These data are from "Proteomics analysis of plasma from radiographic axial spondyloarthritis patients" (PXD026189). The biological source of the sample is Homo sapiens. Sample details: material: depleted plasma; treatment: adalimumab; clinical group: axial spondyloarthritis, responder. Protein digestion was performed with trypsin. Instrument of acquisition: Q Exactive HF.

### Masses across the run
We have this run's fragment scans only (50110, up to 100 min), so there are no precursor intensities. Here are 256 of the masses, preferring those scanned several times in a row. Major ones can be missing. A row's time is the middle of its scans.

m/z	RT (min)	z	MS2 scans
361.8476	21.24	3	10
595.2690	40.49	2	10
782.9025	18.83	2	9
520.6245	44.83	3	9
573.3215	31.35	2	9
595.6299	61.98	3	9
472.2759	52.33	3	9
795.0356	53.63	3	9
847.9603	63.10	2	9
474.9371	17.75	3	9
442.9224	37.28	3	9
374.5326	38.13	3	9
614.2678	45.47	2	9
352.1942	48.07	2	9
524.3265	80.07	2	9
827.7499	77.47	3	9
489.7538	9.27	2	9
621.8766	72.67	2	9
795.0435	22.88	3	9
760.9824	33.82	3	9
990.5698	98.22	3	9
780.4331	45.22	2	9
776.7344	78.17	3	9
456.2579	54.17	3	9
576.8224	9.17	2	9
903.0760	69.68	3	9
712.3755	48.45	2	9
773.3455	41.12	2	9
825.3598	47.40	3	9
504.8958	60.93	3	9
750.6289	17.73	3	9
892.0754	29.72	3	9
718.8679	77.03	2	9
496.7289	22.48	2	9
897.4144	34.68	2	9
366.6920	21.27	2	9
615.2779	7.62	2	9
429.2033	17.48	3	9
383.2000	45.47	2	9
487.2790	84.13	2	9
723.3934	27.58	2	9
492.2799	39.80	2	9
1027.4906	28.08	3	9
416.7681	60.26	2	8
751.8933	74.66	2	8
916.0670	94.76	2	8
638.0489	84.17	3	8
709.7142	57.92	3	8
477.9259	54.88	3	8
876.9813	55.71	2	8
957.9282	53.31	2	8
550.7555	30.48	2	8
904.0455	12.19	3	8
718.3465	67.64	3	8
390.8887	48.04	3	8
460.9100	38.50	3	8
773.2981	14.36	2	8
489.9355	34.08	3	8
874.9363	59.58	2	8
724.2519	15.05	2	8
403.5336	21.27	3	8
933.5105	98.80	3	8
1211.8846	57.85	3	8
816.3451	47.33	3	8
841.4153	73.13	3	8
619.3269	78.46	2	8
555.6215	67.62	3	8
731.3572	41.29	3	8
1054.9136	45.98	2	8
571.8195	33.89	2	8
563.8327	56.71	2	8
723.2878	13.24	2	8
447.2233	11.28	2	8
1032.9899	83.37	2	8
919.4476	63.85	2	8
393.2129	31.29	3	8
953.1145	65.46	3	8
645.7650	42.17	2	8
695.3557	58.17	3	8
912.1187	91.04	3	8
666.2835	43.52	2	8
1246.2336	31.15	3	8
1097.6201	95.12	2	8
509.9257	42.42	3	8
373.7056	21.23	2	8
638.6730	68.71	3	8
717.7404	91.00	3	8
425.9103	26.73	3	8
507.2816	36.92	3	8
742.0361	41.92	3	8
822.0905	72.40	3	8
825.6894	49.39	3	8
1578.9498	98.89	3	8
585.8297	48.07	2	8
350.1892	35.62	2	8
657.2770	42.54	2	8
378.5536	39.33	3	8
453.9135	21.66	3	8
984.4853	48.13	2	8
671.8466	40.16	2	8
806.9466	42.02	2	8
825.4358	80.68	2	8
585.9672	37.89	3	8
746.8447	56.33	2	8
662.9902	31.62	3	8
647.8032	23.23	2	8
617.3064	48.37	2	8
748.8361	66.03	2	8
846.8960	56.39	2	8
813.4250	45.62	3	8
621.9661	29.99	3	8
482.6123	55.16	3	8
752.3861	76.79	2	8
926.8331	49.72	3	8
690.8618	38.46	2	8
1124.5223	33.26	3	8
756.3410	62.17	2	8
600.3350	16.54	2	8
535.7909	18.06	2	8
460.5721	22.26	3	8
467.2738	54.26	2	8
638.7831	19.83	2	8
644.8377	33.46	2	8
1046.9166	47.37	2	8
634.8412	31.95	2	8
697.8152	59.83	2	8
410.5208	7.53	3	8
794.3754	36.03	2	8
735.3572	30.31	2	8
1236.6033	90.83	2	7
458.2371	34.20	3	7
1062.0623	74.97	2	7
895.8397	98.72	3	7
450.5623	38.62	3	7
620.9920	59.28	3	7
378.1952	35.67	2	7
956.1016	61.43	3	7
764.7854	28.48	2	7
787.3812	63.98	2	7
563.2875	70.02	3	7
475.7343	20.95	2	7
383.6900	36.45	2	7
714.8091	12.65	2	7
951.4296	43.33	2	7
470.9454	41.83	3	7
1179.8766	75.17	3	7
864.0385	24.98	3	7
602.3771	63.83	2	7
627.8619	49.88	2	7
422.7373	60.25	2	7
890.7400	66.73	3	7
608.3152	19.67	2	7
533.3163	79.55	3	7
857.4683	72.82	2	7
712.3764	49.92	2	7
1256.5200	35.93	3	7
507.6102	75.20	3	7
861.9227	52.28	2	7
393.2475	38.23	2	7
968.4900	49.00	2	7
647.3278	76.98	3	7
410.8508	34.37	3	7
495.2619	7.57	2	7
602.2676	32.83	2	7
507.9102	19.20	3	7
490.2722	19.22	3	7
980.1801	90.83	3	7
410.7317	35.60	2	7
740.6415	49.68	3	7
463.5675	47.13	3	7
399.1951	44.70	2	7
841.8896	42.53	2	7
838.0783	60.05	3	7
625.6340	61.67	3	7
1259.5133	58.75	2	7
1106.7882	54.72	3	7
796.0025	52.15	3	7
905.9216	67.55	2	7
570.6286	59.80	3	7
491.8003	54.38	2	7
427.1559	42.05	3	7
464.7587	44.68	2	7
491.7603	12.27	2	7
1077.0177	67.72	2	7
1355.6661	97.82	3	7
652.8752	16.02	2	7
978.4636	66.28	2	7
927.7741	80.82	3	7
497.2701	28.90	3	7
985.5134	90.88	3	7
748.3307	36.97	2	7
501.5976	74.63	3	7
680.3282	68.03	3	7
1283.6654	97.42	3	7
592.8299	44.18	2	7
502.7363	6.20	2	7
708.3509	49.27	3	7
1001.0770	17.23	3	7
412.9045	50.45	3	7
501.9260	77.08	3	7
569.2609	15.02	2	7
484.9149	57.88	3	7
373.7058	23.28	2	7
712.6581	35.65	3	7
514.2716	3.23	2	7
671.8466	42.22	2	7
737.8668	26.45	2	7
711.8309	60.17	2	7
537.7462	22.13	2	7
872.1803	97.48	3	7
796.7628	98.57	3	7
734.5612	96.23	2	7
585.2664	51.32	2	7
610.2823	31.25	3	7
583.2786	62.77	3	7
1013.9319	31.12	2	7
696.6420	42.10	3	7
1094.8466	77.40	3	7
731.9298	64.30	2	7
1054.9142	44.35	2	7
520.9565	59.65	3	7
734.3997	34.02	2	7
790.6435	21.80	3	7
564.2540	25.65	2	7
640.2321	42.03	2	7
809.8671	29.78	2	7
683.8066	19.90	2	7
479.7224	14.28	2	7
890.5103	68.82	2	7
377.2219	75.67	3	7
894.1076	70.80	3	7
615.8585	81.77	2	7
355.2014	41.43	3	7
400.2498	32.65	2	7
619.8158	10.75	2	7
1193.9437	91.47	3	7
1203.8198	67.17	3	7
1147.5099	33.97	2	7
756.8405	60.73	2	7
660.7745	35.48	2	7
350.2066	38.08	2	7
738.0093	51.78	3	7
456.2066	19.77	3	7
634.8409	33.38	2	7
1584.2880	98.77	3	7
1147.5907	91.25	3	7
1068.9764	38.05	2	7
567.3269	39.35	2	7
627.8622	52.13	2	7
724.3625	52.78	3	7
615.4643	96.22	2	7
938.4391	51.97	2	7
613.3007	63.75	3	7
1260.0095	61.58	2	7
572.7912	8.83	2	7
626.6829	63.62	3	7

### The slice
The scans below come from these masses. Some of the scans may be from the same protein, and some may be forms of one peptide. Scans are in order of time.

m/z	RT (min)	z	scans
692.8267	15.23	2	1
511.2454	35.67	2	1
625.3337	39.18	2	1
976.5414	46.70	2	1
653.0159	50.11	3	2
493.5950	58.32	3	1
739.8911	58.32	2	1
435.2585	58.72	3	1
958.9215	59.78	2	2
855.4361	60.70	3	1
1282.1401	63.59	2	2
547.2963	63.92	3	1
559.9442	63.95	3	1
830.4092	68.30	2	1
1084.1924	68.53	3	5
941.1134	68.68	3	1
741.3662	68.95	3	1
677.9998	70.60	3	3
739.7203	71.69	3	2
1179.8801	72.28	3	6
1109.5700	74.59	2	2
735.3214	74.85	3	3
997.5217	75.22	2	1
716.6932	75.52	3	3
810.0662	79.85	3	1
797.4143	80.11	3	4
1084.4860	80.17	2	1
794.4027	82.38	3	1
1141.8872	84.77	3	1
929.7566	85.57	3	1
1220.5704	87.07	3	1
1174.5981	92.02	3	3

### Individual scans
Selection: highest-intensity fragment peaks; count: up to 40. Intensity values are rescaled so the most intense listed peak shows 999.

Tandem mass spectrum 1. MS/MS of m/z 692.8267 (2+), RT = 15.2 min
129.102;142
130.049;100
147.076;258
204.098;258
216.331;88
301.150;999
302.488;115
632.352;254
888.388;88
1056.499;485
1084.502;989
Annotated peaks: 147.08 (y1+), 204.10 (y2+), 301.15 (y3+), 888.39 (b8+), 1084.50 (b10+), 130.05 (y1-NH3+)
Plausible peptides:
#1 SGQSEDRQPVPGQ	90%
From: Complement C3 (C3, P01024)

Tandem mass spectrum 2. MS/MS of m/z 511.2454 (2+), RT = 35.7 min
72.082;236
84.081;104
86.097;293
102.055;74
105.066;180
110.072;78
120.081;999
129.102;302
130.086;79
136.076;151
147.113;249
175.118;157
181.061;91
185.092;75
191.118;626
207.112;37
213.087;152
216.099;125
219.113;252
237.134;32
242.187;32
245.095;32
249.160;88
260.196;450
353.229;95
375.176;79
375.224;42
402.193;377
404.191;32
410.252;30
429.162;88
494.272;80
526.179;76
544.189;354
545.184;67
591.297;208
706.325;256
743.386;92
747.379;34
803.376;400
Annotated peaks: 147.11 (y1+), 260.20 (y2+), 375.22 (y3+), 591.30 (y5+), 706.33 (y6+), 803.38 (y7+), 402.19 (y7++), 219.11 (b2+), 129.10 (y1-H2O+), 130.09 (y1-NH3+), 242.19 (y2-H2O+), 191.12 (a2+), 185.09 (int(PD-CO)), 213.09 (int(PD)), 429.16 (int(PDTD)), 544.19 (int(PDTDD)), 84.08 (Imm-K-NH3), 86.10 (Imm-L/I), 120.08 (Imm-F)
Plausible peptides:
#1 FAPDTDDLK	99%
From: Complement C3 (C3, P01024)

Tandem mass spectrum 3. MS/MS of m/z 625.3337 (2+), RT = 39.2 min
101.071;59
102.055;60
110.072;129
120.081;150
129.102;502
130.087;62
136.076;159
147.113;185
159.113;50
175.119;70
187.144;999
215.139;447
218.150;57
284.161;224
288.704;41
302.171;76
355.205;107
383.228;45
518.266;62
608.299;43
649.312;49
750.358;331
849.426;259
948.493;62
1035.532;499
Annotated peaks: 147.11 (y1+), 218.15 (y2+), 355.21 (y3+), 518.27 (y4+), 649.31 (y5+), 750.36 (y6+), 849.43 (y7+), 948.49 (y8+), 1035.53 (y9+), 215.14 (b2+), 302.17 (b3+), 129.10 (y1-H2O+), 130.09 (y1-NH3+), 284.16 (b3-H2O+), 383.23 (b4-H2O+), 187.14 (a2+), 110.07 (Imm-H), 136.08 (Imm-Y)
Plausible peptides:
#1 TLSVVTMYHAK	99%
From: Complement C3 (C3, P01024)

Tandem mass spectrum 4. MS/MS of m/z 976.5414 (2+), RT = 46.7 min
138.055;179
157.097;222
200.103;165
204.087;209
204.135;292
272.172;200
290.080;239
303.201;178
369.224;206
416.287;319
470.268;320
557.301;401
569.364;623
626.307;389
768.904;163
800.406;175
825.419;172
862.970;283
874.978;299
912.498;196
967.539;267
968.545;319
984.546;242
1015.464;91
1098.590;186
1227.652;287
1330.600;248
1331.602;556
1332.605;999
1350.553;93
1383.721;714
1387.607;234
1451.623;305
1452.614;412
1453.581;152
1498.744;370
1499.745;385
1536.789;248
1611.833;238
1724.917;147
Annotated peaks: 204.14 (y2+), 303.20 (y3+), 416.29 (y4+), 984.55 (y9+), 1098.59 (y10+), 1383.72 (y13+), 1498.74 (y14+), 1611.83 (y15+), 1724.92 (y16+), 862.97 (y16++), 912.50 (y17++), 569.36 (b5+), 968.55 (b9+), 1536.79 (b14+), 768.90 (b14++), 874.98 (b16++), 967.54 (precursor-H2O++), 157.10 (int(GV)), 1499.75 (y14+ iso1)
Plausible peptides:
#1 KVLLDGVQ[+0.9840]NPRAEDLVGK	98%
From: Complement C3 (C3, P01024)

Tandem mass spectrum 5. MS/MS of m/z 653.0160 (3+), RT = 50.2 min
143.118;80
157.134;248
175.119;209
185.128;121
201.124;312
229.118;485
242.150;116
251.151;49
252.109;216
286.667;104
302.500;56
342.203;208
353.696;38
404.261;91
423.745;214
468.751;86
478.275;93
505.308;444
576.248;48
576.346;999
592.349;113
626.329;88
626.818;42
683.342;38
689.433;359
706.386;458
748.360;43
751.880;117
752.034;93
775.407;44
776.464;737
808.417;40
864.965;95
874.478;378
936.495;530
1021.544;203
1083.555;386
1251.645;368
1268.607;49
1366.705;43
Annotated peaks: 175.12 (y1+), 404.26 (y3+), 505.31 (y4+), 576.35 (y5+), 689.43 (y6+), 776.46 (y7+), 936.50 (y8+), 468.75 (y8++), 1083.56 (y9+), 1251.65 (y11+), 626.33 (y11++), 683.34 (y12++), 751.88 (y13++), 808.42 (y14++), 864.97 (y15++), 229.12 (b2+), 342.20 (b3+), 592.35 (b5+), 706.39 (b6+), 353.70 (b6++), 874.48 (b8+), 1021.54 (b9+), 1268.61 (b11+), 201.12 (a2+), 157.13 (int(LA-CO)), 185.13 (int(LA)), 251.15 (int(LH)), 252.11 (int(HN)), 478.28 (int(LLHN))
Plausible peptides:
#1 VELLHNPAFC[+57.0215]SLATTKR	99%
From: Complement C3 (C3, P01024)

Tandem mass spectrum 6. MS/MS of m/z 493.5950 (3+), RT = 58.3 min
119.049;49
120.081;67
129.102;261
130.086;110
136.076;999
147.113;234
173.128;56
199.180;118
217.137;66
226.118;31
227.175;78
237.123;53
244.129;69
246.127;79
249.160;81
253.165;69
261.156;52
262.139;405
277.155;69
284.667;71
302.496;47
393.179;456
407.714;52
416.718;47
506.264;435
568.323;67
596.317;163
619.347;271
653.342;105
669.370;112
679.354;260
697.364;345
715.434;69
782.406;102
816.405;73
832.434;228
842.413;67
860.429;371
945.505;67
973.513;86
Annotated peaks: 147.11 (y1+), 262.14 (y2+), 393.18 (y3+), 506.26 (y4+), 619.35 (y5+), 782.41 (y6+), 596.32 (b4+), 697.36 (b5+), 860.43 (b6+), 973.51 (b7+), 129.10 (y1-H2O+), 130.09 (y1-NH3+), 244.13 (y2-H2O+), 253.17 (b2-NH3+), 679.35 (b5-H2O+), 842.41 (b6-H2O+), 568.32 (a4+), 669.37 (a5+), 832.43 (a6+), 199.18 (int(LI-CO)), 227.18 (int(LI)), 249.16 (int(YL-CO)), 277.16 (int(YL)), 136.08 (Imm-Y)
Plausible peptides:
#1 IRYYTYLIMN[+0.9840]K	98%
From: Complement C3 (C3, P01024)

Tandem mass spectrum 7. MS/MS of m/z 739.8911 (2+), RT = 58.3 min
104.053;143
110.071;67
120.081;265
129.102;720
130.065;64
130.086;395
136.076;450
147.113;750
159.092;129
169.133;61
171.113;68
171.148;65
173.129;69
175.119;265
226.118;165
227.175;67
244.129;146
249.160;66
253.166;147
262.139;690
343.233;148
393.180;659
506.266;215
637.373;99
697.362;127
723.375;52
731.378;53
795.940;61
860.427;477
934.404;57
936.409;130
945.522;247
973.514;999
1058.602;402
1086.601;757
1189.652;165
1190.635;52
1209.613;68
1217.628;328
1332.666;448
Same neutral mass as scan 6, at another charge and at about the same time. Recurring here: that scan's b5+, b6+, b7+, y1+, y2+, y3+ and y4+.
Annotated peaks: 147.11 (y1+), 262.14 (y2+), 393.18 (y3+), 506.27 (y4+), 697.36 (b5+), 860.43 (b6+), 973.51 (b7+), 1086.60 (b8+), 1217.63 (b9+), 1332.67 (b10+), 129.10 (y1-H2O+), 130.09 (y1-NH3+), 244.13 (y2-H2O+), 253.17 (b2-NH3+), 945.52 (a7+), 1058.60 (a8+), 731.38 (precursor-NH3++), 227.18 (int(LI)), 104.05 (Imm-M), 136.08 (Imm-Y)
Plausible peptides:
#1 IRYYTYLIMN[+0.9840]K	99%
From: Complement C3 (C3, P01024)

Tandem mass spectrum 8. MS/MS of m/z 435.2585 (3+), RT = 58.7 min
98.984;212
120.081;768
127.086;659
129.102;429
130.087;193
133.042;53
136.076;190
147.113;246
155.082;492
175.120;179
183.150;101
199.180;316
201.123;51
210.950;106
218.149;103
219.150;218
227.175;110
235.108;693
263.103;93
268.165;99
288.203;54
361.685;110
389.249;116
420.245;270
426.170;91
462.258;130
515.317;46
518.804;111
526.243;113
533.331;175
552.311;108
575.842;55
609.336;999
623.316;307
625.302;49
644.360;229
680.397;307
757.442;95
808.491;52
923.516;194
Annotated peaks: 147.11 (y1+), 218.15 (y2+), 420.25 (y4+), 533.33 (y5+), 680.40 (y6+), 808.49 (y7+), 923.52 (y8+), 462.26 (y8++), 518.80 (y9++), 155.08 (b2+), 268.17 (b3+), 129.10 (y1-H2O+), 130.09 (y1-NH3+), 201.12 (y2-NH3+), 515.32 (y5-H2O+), 127.09 (a2+), 199.18 (int(LL-CO)), 227.18 (int(LL)), 120.08 (Imm-F)
Plausible peptides:
#1 GPLLN[+0.9840]KFLTTAK	99%
From: Complement C3 (C3, P01024)

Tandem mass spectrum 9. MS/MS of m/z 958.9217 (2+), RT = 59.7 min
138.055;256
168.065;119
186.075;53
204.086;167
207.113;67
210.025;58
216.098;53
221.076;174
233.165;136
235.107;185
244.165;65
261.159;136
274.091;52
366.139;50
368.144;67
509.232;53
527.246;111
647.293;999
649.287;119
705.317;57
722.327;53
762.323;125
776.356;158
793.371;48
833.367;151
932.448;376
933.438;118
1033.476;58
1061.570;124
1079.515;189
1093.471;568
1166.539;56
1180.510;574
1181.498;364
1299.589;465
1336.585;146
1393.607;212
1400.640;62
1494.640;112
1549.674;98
Annotated peaks: 221.08 (y2+), 368.14 (y3+), 1299.59 (y13+), 1400.64 (y14+), 1393.61 (b14+), 1549.67 (b16+)
Plausible peptides:
#1 ADIGC[+57.0215]TPGSGKDYAGVFSD	85%
From: Complement C3 (C3, P01024)

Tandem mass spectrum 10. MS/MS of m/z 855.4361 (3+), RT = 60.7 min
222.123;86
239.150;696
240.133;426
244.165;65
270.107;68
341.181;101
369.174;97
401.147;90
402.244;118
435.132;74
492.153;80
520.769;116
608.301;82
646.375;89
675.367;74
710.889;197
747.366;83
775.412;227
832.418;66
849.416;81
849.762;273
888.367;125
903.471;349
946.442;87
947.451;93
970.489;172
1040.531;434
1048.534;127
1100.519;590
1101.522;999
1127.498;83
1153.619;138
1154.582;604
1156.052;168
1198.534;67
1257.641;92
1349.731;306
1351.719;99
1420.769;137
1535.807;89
Annotated peaks: 402.24 (y4+), 646.38 (y6+), 775.41 (y7+), 903.47 (y8+), 1040.53 (y9+), 520.77 (y9++), 1153.62 (y10+), 1349.73 (y12+), 675.37 (y12++), 1420.77 (y13+), 710.89 (y13++), 1535.81 (y14+), 970.49 (y17++), 1048.53 (y19++), 1154.58 (y21++), 239.15 (b2-H2O+), 240.13 (b2-NH3+), 608.30 (b6-NH3+), 1127.50 (b10-NH3+), 1198.53 (b11-NH3+), 1101.52 (b20-H2O++), 849.76 (precursor-NH3+++), 270.11 (int(PDG)), 341.18 (int(KPD)), 369.17 (int(PDGV))
Plausible peptides:
#1 QKPDGVFQEDAPVIHQEMIGGLR	99%
From: Complement C3 (C3, P01024)

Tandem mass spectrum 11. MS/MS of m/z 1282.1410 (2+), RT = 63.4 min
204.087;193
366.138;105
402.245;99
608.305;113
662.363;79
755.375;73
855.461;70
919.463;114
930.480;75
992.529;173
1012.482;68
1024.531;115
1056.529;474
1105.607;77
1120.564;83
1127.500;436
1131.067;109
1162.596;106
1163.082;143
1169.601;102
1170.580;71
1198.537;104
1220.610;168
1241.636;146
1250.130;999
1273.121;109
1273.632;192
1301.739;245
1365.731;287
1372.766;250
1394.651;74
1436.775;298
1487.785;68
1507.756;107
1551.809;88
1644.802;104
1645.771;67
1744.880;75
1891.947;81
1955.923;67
Annotated peaks: 402.25 (y4+), 662.36 (y6+), 919.46 (y8+), 1056.53 (y9+), 1169.60 (y10+), 1365.73 (y12+), 1436.78 (y13+), 1551.81 (y14+), 608.31 (b6+), 755.38 (b7+), 1012.48 (b9+), 1127.50 (b10+), 1198.54 (b11+), 1394.65 (b13+), 1507.76 (b14+), 1644.80 (b15+), 992.53 (y9-CH4SO+), 1105.61 (y10-CH4SO+), 1301.74 (y12-CH4SO+), 1372.77 (y13-CH4SO+), 1250.13 (precursor-CH4SO++), 1273.12 (precursor-H2O++), 1273.63 (precursor-NH3++)
Plausible peptides:
#1 [-17.0265]-QKPDGVFQEDAPVIHQEM[+15.9949]IGGLR	90%
From: Complement C3 (C3, P01024)

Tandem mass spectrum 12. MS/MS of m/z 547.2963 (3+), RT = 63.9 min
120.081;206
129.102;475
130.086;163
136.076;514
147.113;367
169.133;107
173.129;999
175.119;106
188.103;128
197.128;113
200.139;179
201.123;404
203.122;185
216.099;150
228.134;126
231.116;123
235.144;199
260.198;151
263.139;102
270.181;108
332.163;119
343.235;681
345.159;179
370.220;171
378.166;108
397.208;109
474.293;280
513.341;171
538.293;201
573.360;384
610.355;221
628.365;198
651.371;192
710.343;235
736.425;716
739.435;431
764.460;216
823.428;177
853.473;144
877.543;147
Annotated peaks: 147.11 (y1+), 343.24 (y3+), 513.34 (y5+), 739.44 (y7+), 370.22 (y7++), 853.47 (y8+), 201.12 (b2+), 332.16 (b3+), 129.10 (y1-H2O+), 130.09 (y1-NH3+), 173.13 (a2+), 345.16 (int(MVN)), 397.21 (int(PEGI))
Plausible peptides:
#1 TVMVNIENPEGIPVK	99%
From: Complement C3 (C3, P01024)

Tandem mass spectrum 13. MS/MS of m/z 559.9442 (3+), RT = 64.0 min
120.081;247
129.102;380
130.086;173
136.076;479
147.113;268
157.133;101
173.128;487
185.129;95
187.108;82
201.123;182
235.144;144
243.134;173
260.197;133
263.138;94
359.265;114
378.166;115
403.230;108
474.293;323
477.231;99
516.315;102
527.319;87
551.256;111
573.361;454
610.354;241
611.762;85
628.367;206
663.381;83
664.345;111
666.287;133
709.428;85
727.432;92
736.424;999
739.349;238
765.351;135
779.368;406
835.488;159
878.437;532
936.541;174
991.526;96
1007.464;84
Annotated peaks: 147.11 (y1+), 739.35 (y13++), 201.12 (b2+), 129.10 (y1-H2O+), 130.09 (y1-NH3+), 173.13 (a2+)
Plausible peptides:
#1 TVMVNIENPEGIPVK plus a calcium ion in place of two protons (+37.947 Da), site not determined	30%
From: Complement C3 (C3, P01024), if the peptide is right

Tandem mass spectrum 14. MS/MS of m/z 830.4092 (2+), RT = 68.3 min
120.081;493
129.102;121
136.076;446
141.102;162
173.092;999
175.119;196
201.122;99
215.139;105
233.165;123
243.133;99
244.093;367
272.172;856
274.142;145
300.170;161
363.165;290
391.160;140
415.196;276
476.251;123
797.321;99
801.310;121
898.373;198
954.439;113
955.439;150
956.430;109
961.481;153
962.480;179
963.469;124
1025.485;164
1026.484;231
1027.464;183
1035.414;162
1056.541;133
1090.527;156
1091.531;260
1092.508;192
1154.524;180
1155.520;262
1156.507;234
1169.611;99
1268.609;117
Annotated peaks: 173.09 (y2+), 274.14 (y3+), 300.17 (b2+), 415.20 (b3+), 1056.54 (b9+), 1169.61 (b10+), 272.17 (a2+)
Plausible peptides:
#1 IWDVVEKADIGC[+57.0215]TPG	75%
From: Complement C3 (C3, P01024), if the peptide is right

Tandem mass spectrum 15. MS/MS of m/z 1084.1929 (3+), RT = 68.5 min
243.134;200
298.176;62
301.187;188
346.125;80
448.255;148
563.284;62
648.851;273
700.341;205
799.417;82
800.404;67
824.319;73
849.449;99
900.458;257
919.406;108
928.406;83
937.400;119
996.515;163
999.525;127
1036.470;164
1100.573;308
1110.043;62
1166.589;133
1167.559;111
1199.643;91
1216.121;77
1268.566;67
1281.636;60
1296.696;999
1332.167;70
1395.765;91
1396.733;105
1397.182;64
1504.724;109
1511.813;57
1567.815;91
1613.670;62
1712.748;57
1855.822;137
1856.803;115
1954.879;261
Annotated peaks: 301.19 (y3+), 448.26 (y4+), 563.28 (y5+), 700.34 (y6+), 799.42 (y7+), 900.46 (y8+), 999.53 (y9+), 1100.57 (y10+), 1199.64 (y11+), 1296.70 (y12+), 648.85 (y12++), 1395.77 (y13+), 1567.82 (y15+), 1110.04 (y21++), 1166.59 (y22++), 1216.12 (y23++), 1281.64 (y24++), 1332.17 (y25++), 1504.72 (y28++), 243.13 (b2+), 919.41 (b8+), 928.41 (b17++), 1954.88 (b18+), 298.18 (int(PVT)), 346.13 (int(ESE))
Plausible peptides:
#1 LESEETMVLEAHDAQGDVPVTVTVHDFPGK	99%
From: Complement C3 (C3, P01024)

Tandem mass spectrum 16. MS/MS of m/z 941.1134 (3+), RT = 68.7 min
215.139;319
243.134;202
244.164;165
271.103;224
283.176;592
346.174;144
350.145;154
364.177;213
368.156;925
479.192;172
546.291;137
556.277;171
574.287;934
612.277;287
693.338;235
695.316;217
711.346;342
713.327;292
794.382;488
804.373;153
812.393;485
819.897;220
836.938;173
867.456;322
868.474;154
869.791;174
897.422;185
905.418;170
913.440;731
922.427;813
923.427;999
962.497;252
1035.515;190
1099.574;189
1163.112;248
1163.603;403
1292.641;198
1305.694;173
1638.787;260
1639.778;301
Annotated peaks: 271.10 (y2+), 867.46 (y8+), 243.13 (b2+), 215.14 (a2+)
Plausible peptides:
#1 LESEETMVLEAHDAQGDVPVTVTVHD	35%
From: Complement C3 (C3, P01024), if the peptide is right

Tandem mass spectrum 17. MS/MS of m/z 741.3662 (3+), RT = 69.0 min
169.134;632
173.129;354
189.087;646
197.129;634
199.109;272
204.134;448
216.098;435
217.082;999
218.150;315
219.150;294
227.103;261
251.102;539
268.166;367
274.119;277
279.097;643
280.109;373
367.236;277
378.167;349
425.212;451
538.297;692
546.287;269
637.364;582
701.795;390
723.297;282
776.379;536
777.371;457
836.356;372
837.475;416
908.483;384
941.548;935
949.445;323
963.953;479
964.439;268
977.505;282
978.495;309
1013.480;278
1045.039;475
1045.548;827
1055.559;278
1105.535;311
Annotated peaks: 218.15 (y2+), 963.95 (y19++), 1013.48 (y20++), 197.13 (b2+), 367.24 (b4+), 978.50 (b10-H2O+), 169.13 (a2+)
Plausible peptides:
#1 VPVAVQGEDTVQSLTQGDGVAK with an aluminium ion in place of three protons (+23.958 Da); the site is not settled	30%
From: Complement C3 (C3, P01024), if the peptide is right

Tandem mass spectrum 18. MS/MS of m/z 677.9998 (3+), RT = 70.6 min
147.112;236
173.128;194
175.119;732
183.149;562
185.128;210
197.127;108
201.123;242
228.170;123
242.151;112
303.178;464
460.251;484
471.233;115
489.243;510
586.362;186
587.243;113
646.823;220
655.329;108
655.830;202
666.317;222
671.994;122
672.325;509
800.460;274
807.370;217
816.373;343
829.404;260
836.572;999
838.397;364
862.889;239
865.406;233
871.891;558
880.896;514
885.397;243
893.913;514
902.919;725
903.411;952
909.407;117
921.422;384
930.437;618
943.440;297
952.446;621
Annotated peaks: none made
Plausible peptides: unidentified

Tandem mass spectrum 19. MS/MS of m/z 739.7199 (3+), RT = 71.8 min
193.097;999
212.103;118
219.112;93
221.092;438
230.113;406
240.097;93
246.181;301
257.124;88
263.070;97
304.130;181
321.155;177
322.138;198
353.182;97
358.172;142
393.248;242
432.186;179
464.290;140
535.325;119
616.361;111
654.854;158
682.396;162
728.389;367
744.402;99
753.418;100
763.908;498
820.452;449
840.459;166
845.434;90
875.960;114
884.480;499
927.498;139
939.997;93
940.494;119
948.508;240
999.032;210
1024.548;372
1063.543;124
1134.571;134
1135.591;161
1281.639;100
Annotated peaks: 246.18 (y2+), 393.25 (y3+), 464.29 (y4+), 535.33 (y5+), 682.40 (y6+), 840.46 (y8+), 927.50 (y9+), 1024.55 (y10+), 654.85 (y12++), 728.39 (y13++), 763.91 (y14++), 820.45 (y15++), 884.48 (y16++), 948.51 (y17++), 999.03 (y18++), 221.09 (b2+), 322.14 (b3+), 875.96 (y16-NH3++), 940.00 (y17-NH3++), 304.13 (b3-H2O+), 432.19 (b4-H2O+), 193.10 (a2+), 212.10 (int(TQ-H2O)), 219.11 (int(AF)), 230.11 (int(TQ)), 257.12 (int(QQ)), 358.17 (int(TQQ)), 940.49 (y17-NH3++ iso1)
Plausible peptides:
#1 GYTQQLAFRQPSSAFAAFVK	99%
From: Complement C3 (C3, P01024)

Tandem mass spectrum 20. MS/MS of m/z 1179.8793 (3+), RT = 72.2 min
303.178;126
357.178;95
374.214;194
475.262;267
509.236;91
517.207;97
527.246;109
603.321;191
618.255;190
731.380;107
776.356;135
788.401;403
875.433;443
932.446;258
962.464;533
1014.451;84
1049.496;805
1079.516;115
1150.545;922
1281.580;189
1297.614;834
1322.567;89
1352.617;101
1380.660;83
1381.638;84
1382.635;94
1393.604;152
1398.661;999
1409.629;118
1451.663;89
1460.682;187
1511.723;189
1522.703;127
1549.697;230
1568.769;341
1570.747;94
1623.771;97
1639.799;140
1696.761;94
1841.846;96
Against scan 9, the neutral mass is about 1620.79 Da heavier. Recurring here: that scan's b14+ and b16+. Shifted by that mass: scan 9's y2+ to 1841.85 (y18+ here).
Annotated peaks: 303.18 (y2+), 374.21 (y3+), 475.26 (y4+), 603.32 (y5+), 731.38 (y6+), 788.40 (y7+), 875.43 (y8+), 962.46 (y9+), 1049.50 (y10+), 1150.55 (y11+), 1297.61 (y12+), 1398.66 (y13+), 1568.77 (y15+), 1639.80 (y16+), 1841.85 (y18+), 1460.68 (y29++), 357.18 (b4+), 517.21 (b5+), 618.26 (b6+), 1322.57 (b13+), 1393.60 (b14+), 1549.70 (b16+), 1696.76 (b17+), 1380.66 (y13-H2O+), 1381.64 (y13-NH3+), 1382.64 (y13-NH3+ iso1)
Plausible peptides:
#1 ADIGC[+57.0215]TPGSGKDYAGVFSDAGLTFTSSSGQQTAQR	99%
From: Complement C3 (C3, P01024)

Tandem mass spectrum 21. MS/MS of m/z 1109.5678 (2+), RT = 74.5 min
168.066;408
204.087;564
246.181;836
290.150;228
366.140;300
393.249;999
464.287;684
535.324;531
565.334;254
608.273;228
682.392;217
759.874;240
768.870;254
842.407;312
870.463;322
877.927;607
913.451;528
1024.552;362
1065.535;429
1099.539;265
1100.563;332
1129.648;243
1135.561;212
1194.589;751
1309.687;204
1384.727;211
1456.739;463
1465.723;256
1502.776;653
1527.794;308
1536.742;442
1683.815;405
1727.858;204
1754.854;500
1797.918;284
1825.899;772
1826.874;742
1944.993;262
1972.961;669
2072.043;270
Against scan 19, the neutral mass is about 0.98 Da heavier. Recurring here: scan 19's y2+, y3+, y4+, y5+, y6+ and y10+.
Annotated peaks: 246.18 (y2+), 393.25 (y3+), 464.29 (y4+), 535.32 (y5+), 682.39 (y6+), 1024.55 (y10+), 1309.69 (y12+), 1456.74 (y13+), 1527.79 (y14+), 1065.54 (b9+), 1194.59 (b10+), 1465.72 (b13+), 1536.74 (b14+), 768.87 (b14++), 1683.82 (b15+), 842.41 (b15++), 1754.85 (b16+), 877.93 (b16++), 1825.90 (b17+), 913.45 (b17++), 1972.96 (b18+), 2072.04 (b19+), 1135.56 (y11-H2O+), 759.87 (b14-H2O++), 1100.56 (precursor-H2O++), 290.15 (int(AFA))
Plausible peptides:
#1 GYTQQLAFRQ[+0.9840]PSSAFAAFVK	99%
From: Complement C3 (C3, P01024)

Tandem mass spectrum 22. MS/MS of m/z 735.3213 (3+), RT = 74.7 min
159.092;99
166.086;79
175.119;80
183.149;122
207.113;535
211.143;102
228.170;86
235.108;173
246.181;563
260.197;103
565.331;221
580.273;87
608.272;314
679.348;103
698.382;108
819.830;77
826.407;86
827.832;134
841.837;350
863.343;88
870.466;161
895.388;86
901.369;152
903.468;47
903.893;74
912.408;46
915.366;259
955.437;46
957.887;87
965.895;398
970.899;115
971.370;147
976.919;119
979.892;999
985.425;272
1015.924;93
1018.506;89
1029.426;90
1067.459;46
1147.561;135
Annotated peaks: none made
Plausible peptides: no confident match

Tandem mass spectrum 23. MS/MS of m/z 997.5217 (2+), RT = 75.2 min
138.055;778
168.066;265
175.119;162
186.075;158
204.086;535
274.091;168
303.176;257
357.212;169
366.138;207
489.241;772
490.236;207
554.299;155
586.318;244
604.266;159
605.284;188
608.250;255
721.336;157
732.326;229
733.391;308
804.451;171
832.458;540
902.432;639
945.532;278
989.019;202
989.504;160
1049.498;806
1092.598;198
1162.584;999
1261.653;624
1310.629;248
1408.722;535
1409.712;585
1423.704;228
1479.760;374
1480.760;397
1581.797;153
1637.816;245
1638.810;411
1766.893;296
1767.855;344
Annotated peaks: 175.12 (y1+), 303.18 (y2+), 489.24 (y4+), 604.27 (y5+), 732.33 (y6+), 902.43 (y8+), 1049.50 (y9+), 1162.58 (y10+), 1261.65 (y11+), 1408.72 (y12+), 1479.76 (y13+), 1637.82 (y15+), 357.21 (b3+), 586.32 (b6+), 733.39 (b7+), 832.46 (b8+), 945.53 (b9+), 1092.60 (b10+), 989.02 (precursor-NH3++), 1480.76 (y13+ iso1), 1638.81 (y15+ iso1)
Plausible peptides:
#1 KVEGTAFVIFGIQDGEQR	99%
From: Complement C3 (C3, P01024)

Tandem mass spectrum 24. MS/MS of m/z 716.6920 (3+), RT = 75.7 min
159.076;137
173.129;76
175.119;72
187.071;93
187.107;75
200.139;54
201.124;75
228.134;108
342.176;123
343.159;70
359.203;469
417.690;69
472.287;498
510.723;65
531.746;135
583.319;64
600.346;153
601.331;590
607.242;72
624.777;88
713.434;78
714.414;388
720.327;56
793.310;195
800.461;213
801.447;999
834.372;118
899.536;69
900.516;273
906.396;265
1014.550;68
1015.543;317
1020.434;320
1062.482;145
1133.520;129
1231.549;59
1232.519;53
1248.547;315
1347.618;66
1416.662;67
Annotated peaks: 175.12 (y1+), 359.20 (y3+), 472.29 (y4+), 601.33 (y5+), 714.41 (y6+), 801.45 (y7+), 900.52 (y8+), 1015.54 (y9+), 187.07 (b2+), 793.31 (b7+), 906.40 (b8+), 1020.43 (b9+), 510.72 (b9++), 1133.52 (b10+), 1248.55 (b11+), 624.78 (b11++), 1347.62 (b12+), 342.18 (y3-NH3+), 228.13 (y4-NH3++), 583.32 (y5-H2O+), 159.08 (a2+), 173.13 (int(SL-CO)), 187.11 (int(VS)), 201.12 (int(SL)), 343.16 (int(NLD)), 607.24 (int(PDHQE)), 720.33 (int(PDHQEL))
Plausible peptides:
#1 DAPDHQELNLDVSLQ[+0.9840]LPSR	95%
From: Complement C3 (C3, P01024)

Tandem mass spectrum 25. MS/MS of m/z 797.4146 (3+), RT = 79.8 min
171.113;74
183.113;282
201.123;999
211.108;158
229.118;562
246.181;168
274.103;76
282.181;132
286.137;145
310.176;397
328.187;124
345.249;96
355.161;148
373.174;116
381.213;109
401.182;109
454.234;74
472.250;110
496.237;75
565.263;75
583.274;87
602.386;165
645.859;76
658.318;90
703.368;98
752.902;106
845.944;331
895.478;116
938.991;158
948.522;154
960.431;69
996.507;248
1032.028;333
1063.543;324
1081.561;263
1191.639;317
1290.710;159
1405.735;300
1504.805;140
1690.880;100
Annotated peaks: 246.18 (y2+), 345.25 (y3+), 602.39 (y6+), 948.52 (y9+), 1063.54 (y10+), 1191.64 (y11+), 1290.71 (y12+), 645.86 (y12++), 1405.74 (y13+), 703.37 (y13++), 1504.81 (y14+), 752.90 (y14++), 1690.88 (y15+), 845.94 (y15++), 895.48 (y16++), 938.99 (y17++), 996.51 (y18++), 1032.03 (y19++), 1081.56 (y20++), 229.12 (b2+), 328.19 (b3+), 211.11 (b2-H2O+), 310.18 (b3-H2O+), 381.21 (b4-H2O+), 496.24 (b5-H2O+), 583.27 (b6-H2O+), 201.12 (a2+), 171.11 (int(VA)), 274.10 (int(ADS)), 286.14 (int(VAD)), 373.17 (int(VADS)), 401.18 (int(WVD))
Plausible peptides:
#1 EVVADSVWVDVKDSC[+57.0215]VGSLVVK	99%
From: Complement C3 (C3, P01024)

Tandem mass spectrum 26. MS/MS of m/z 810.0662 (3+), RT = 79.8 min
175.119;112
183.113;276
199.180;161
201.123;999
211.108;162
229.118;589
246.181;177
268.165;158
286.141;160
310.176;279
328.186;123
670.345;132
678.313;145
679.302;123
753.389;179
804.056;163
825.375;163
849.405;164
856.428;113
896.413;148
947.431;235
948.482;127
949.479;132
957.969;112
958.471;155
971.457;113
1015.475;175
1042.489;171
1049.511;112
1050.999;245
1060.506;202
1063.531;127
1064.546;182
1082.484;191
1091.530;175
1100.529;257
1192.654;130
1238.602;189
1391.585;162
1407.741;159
Annotated peaks: 246.18 (y2+), 1063.53 (y10+), 957.97 (y17++), 1015.48 (y18++), 1051.00 (y19++), 1100.53 (y20++), 229.12 (b2+), 328.19 (b3+), 1042.49 (b19++), 1091.53 (y20-H2O++), 211.11 (b2-H2O+), 310.18 (b3-H2O+), 201.12 (a2+), 804.06 (precursor-H2O+++), 286.14 (int(VAD)), 958.47 (y17++ iso1)
Plausible peptides:
#1 EVVADSVWVDVKDSC[+57.0215]VGSLVVK plus a potassium ion in place of a proton (+37.956 Da), site not determined	40%
From: Complement C3 (C3, P01024), if the peptide is right

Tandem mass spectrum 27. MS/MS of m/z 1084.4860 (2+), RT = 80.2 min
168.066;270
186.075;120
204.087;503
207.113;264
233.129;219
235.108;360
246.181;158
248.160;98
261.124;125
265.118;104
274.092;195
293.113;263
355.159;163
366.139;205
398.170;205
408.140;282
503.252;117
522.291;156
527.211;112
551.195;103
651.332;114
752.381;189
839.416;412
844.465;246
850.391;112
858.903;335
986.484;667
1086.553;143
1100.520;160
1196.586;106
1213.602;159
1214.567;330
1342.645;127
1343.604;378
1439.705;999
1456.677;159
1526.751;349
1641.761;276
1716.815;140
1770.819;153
Annotated peaks: 246.18 (y2+), 522.29 (y4+), 651.33 (y5+), 752.38 (y6+), 839.42 (y7+), 986.48 (y8+), 1213.60 (y10+), 1342.65 (y11+), 1439.71 (y12+), 1526.75 (y13+), 1641.76 (y14+), 1770.82 (y15+), 235.11 (b2+), 398.17 (b3+), 527.21 (b4+), 1196.59 (y10-NH3+), 207.11 (a2+), 265.12 (int(YE-CO)), 293.11 (int(YE)), 355.16 (int(PQ[+0.9840]Q)), 408.14 (int(YEN[+0.9840]))
Plausible peptides:
#1 AYYEN[+0.9840]SPQ[+0.9840]QVFSTEFEVK	95%
From: Complement C3 (C3, P01024)

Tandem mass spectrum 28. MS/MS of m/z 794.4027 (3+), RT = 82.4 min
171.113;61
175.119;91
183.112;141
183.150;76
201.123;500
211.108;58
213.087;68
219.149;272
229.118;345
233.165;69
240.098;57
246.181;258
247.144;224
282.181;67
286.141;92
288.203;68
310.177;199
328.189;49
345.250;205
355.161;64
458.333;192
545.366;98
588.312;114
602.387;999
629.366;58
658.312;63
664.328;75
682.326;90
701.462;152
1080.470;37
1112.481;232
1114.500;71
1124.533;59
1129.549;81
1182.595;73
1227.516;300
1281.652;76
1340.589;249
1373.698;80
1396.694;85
Against scan 25, the neutral mass is about 9.04 Da lighter. Shared peaks include scan 25's b2+, b3+, y2+, y3+ and y6+. Moved by the same mass: that scan's y11+ to 1182.60, y13+ to 1396.69.
Annotated peaks: 246.18 (y2+), 345.25 (y3+), 458.33 (y4+), 545.37 (y5+), 602.39 (y6+), 701.46 (y7+), 1182.60 (y11+), 1396.69 (y13+), 229.12 (b2+), 328.19 (b3+), 211.11 (b2-H2O+), 310.18 (b3-H2O+), 201.12 (a2+), 171.11 (int(VA)), 286.14 (int(VAD))
Plausible peptides:
#1 EVVADSVWVDVKDSC[+47.9847]VGSLVVK	85%
From: Complement C3 (C3, P01024)

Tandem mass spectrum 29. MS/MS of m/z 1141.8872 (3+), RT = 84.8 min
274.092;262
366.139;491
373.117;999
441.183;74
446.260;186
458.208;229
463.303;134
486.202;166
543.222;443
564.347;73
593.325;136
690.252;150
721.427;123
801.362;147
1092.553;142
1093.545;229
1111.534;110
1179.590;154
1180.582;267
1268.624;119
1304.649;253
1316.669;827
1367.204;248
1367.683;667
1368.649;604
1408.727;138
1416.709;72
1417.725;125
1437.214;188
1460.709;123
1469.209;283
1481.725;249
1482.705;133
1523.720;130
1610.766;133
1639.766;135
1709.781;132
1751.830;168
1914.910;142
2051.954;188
Annotated peaks: 446.26 (y4+), 593.33 (y5+), 721.43 (y6+), 1523.72 (y12+), 1751.83 (y14+), 1914.91 (y15+), 2051.95 (y16+), 1111.53 (y18++), 1316.67 (y22++), 1367.20 (y23++), 1639.77 (y28-NH3++), 373.12 (b3-NH3+), 486.20 (b4-NH3+), 543.22 (b5-NH3+)
Plausible peptides:
#1 QNM[+15.9949]IGMTPTVIAVHYLDETEQWEKFGLEK	85%
From: Complement C3 (C3, P01024)

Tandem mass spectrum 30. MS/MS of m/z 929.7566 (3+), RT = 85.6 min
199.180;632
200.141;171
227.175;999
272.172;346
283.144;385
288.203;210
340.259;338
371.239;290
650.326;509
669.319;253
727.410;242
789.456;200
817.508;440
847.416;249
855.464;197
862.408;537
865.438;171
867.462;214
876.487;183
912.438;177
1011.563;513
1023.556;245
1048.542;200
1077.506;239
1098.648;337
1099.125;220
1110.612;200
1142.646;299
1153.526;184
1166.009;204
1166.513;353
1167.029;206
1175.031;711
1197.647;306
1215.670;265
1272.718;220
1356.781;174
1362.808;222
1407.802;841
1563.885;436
Annotated peaks: 650.33 (y6+), 862.41 (y8+), 1077.51 (y10+), 1175.03 (y21++), 1166.01 (y21-H2O++), 1166.51 (y21-NH3++), 283.14 (a2+)
Plausible peptides:
#1 YFKPGMPFDLMVFVTNPDGSPAYR + a calcium ion in place of two protons (+37.947 Da) (site open)	40%
From: Complement C3 (C3, P01024), if the peptide is right

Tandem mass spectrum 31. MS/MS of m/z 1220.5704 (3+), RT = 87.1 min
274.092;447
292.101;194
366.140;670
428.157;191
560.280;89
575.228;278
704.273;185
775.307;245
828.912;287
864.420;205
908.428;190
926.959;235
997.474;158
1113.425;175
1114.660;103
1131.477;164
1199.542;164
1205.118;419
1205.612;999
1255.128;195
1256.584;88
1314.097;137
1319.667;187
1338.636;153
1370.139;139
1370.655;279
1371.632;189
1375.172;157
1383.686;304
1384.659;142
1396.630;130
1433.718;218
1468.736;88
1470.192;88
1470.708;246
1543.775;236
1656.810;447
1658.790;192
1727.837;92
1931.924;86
Annotated peaks: 560.28 (y5+), 1656.81 (y15+), 828.91 (y15++), 1727.84 (y16+), 864.42 (y16++), 1931.92 (y18+), 1199.54 (y22++), 1370.14 (y25++), 1470.19 (y27++)
Plausible peptides:
#1 GDQDATMSILDISM[+15.9949]MTGFAPDTDDLKQLANGVDR via the M+2 peak	30%
#2 GDQDATMSILDISMM[+15.9949]TGFAPDTDDLKQLANGVDR via the M+2 peak	25%
From: Complement C3 (C3, P01024), if the peptide is right

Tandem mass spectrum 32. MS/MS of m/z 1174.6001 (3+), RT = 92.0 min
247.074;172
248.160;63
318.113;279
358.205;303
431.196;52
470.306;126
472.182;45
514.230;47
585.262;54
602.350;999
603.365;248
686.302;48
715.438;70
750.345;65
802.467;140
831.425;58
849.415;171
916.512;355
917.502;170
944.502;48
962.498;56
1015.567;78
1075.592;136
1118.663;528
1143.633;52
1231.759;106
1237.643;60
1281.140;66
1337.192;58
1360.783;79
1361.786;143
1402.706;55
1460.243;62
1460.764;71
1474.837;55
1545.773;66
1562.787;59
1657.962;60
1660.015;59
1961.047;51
Annotated peaks: 248.16 (y2+), 602.35 (y6+), 715.44 (y7+), 802.47 (y8+), 916.51 (y9+), 1015.57 (y10+), 1143.63 (y11+), 1337.19 (y24++), 1460.24 (y26++), 247.07 (b2+), 318.11 (b3+), 431.20 (b4+), 750.35 (b7+), 849.42 (b8+), 962.50 (b9+), 1075.59 (b10+), 1961.05 (b18+), 514.23 (b5-H2O+), 585.26 (b6-H2O+), 944.50 (b9-H2O+)
Plausible peptides:
#1 DMALTAFVLISLQ[+0.9840]EAKDIC[+57.0215]EEQVNSLPGSITK	40%
#2 DMALTAFVLISLQEAKDIC[+57.0215]EEQ[+0.9840]VNSLPGSITK	20%
#3 DMALTAFVLISLQEAKDIC[+57.0215]EEQVNSLPGSITK via the M+1 peak	10%
From: Complement C3 (C3, P01024), if the peptide is right

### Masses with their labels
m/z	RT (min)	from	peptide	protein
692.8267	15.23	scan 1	SGQSEDRQPVPGQ	C3
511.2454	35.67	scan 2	FAPDTDDLK	C3
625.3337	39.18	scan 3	TLSVVTMYHAK	C3
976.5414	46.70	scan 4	KVLLDGVQ[+0.9840]NPRAEDLVGK	C3
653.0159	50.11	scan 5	VELLHNPAFC[+57.0215]SLATTKR	C3
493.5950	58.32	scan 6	IRYYTYLIMN[+0.9840]K	C3
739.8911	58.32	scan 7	IRYYTYLIMN[+0.9840]K	C3
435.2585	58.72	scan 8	GPLLN[+0.9840]KFLTTAK	C3
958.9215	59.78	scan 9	ADIGC[+57.0215]TPGSGKDYAGVFSD	C3
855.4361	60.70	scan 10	QKPDGVFQEDAPVIHQEMIGGLR	C3
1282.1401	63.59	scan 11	[-17.0265]-QKPDGVFQEDAPVIHQEM[+15.9949]IGGLR	C3
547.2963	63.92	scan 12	TVMVNIENPEGIPVK	C3
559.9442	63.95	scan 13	TVMVNIENPEGIPVK with a calcium ion in place of two protons (+37.947 Da); the site is not settled (only a guess)	C3, if the peptide is right
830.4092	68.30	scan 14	IWDVVEKADIGC[+57.0215]TPG (uncertain)	C3, if the peptide is right
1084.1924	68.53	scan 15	LESEETMVLEAHDAQGDVPVTVTVHDFPGK	C3
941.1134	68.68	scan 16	LESEETMVLEAHDAQGDVPVTVTVHD (only a guess)	C3, if the peptide is right
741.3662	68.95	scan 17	VPVAVQGEDTVQSLTQGDGVAK with an aluminium ion in place of three protons (+23.958 Da); the site is not settled (only a guess)	C3, if the peptide is right
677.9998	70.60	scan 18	unknown	-
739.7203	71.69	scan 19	GYTQQLAFRQPSSAFAAFVK	C3
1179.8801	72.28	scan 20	ADIGC[+57.0215]TPGSGKDYAGVFSDAGLTFTSSSGQQTAQR	C3
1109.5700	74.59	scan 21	GYTQQLAFRQ[+0.9840]PSSAFAAFVK	C3
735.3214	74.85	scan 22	unknown	-
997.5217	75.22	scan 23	KVEGTAFVIFGIQDGEQR	C3
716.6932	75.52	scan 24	DAPDHQELNLDVSLQ[+0.9840]LPSR	C3
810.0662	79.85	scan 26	EVVADSVWVDVKDSC[+57.0215]VGSLVVK with a potassium ion in place of a proton (+37.956 Da) (unlocalised) (only a guess)	C3, if the peptide is right
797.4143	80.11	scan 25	EVVADSVWVDVKDSC[+57.0215]VGSLVVK	C3
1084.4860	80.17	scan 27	AYYEN[+0.9840]SPQ[+0.9840]QVFSTEFEVK	C3
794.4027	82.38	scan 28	EVVADSVWVDVKDSC[+47.9847]VGSLVVK	C3
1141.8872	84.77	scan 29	QNM[+15.9949]IGMTPTVIAVHYLDETEQWEKFGLEK	C3
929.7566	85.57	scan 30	YFKPGMPFDLMVFVTNPDGSPAYR + a calcium ion in place of two protons (+37.947 Da) (site open) (only a guess)	C3, if the peptide is right
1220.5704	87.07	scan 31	GDQDATMSILDISM[+15.9949]MTGFAPDTDDLKQLANGVDR via the M+2 peak (only a guess)	C3, if the peptide is right
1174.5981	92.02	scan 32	DMALTAFVLISLQ[+0.9840]EAKDIC[+57.0215]EEQVNSLPGSITK (only a guess)	C3, if the peptide is right

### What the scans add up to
- Scans 1, 2, 3, 4, 5, 6, 7, 8, 9, 10, 11, 12, 15, 19, 20, 21, 23, 24, 25, 27, 28 and 29: 18 peptides of Complement C3 (C3, P01024). These scans cover residues 36-65, 162-176, 208-225, 264-281, 305-322, 487-497, 545-579, 623-657, 864-880, 1013-1041, 1052-1071, 1112-1134, 1204-1215, 1285-1303, 1341-1351 and 1411-1419 of its 1663 residues. Scans 13, 14, 16, 17, 26, 30, 31 and 32 may belong here too.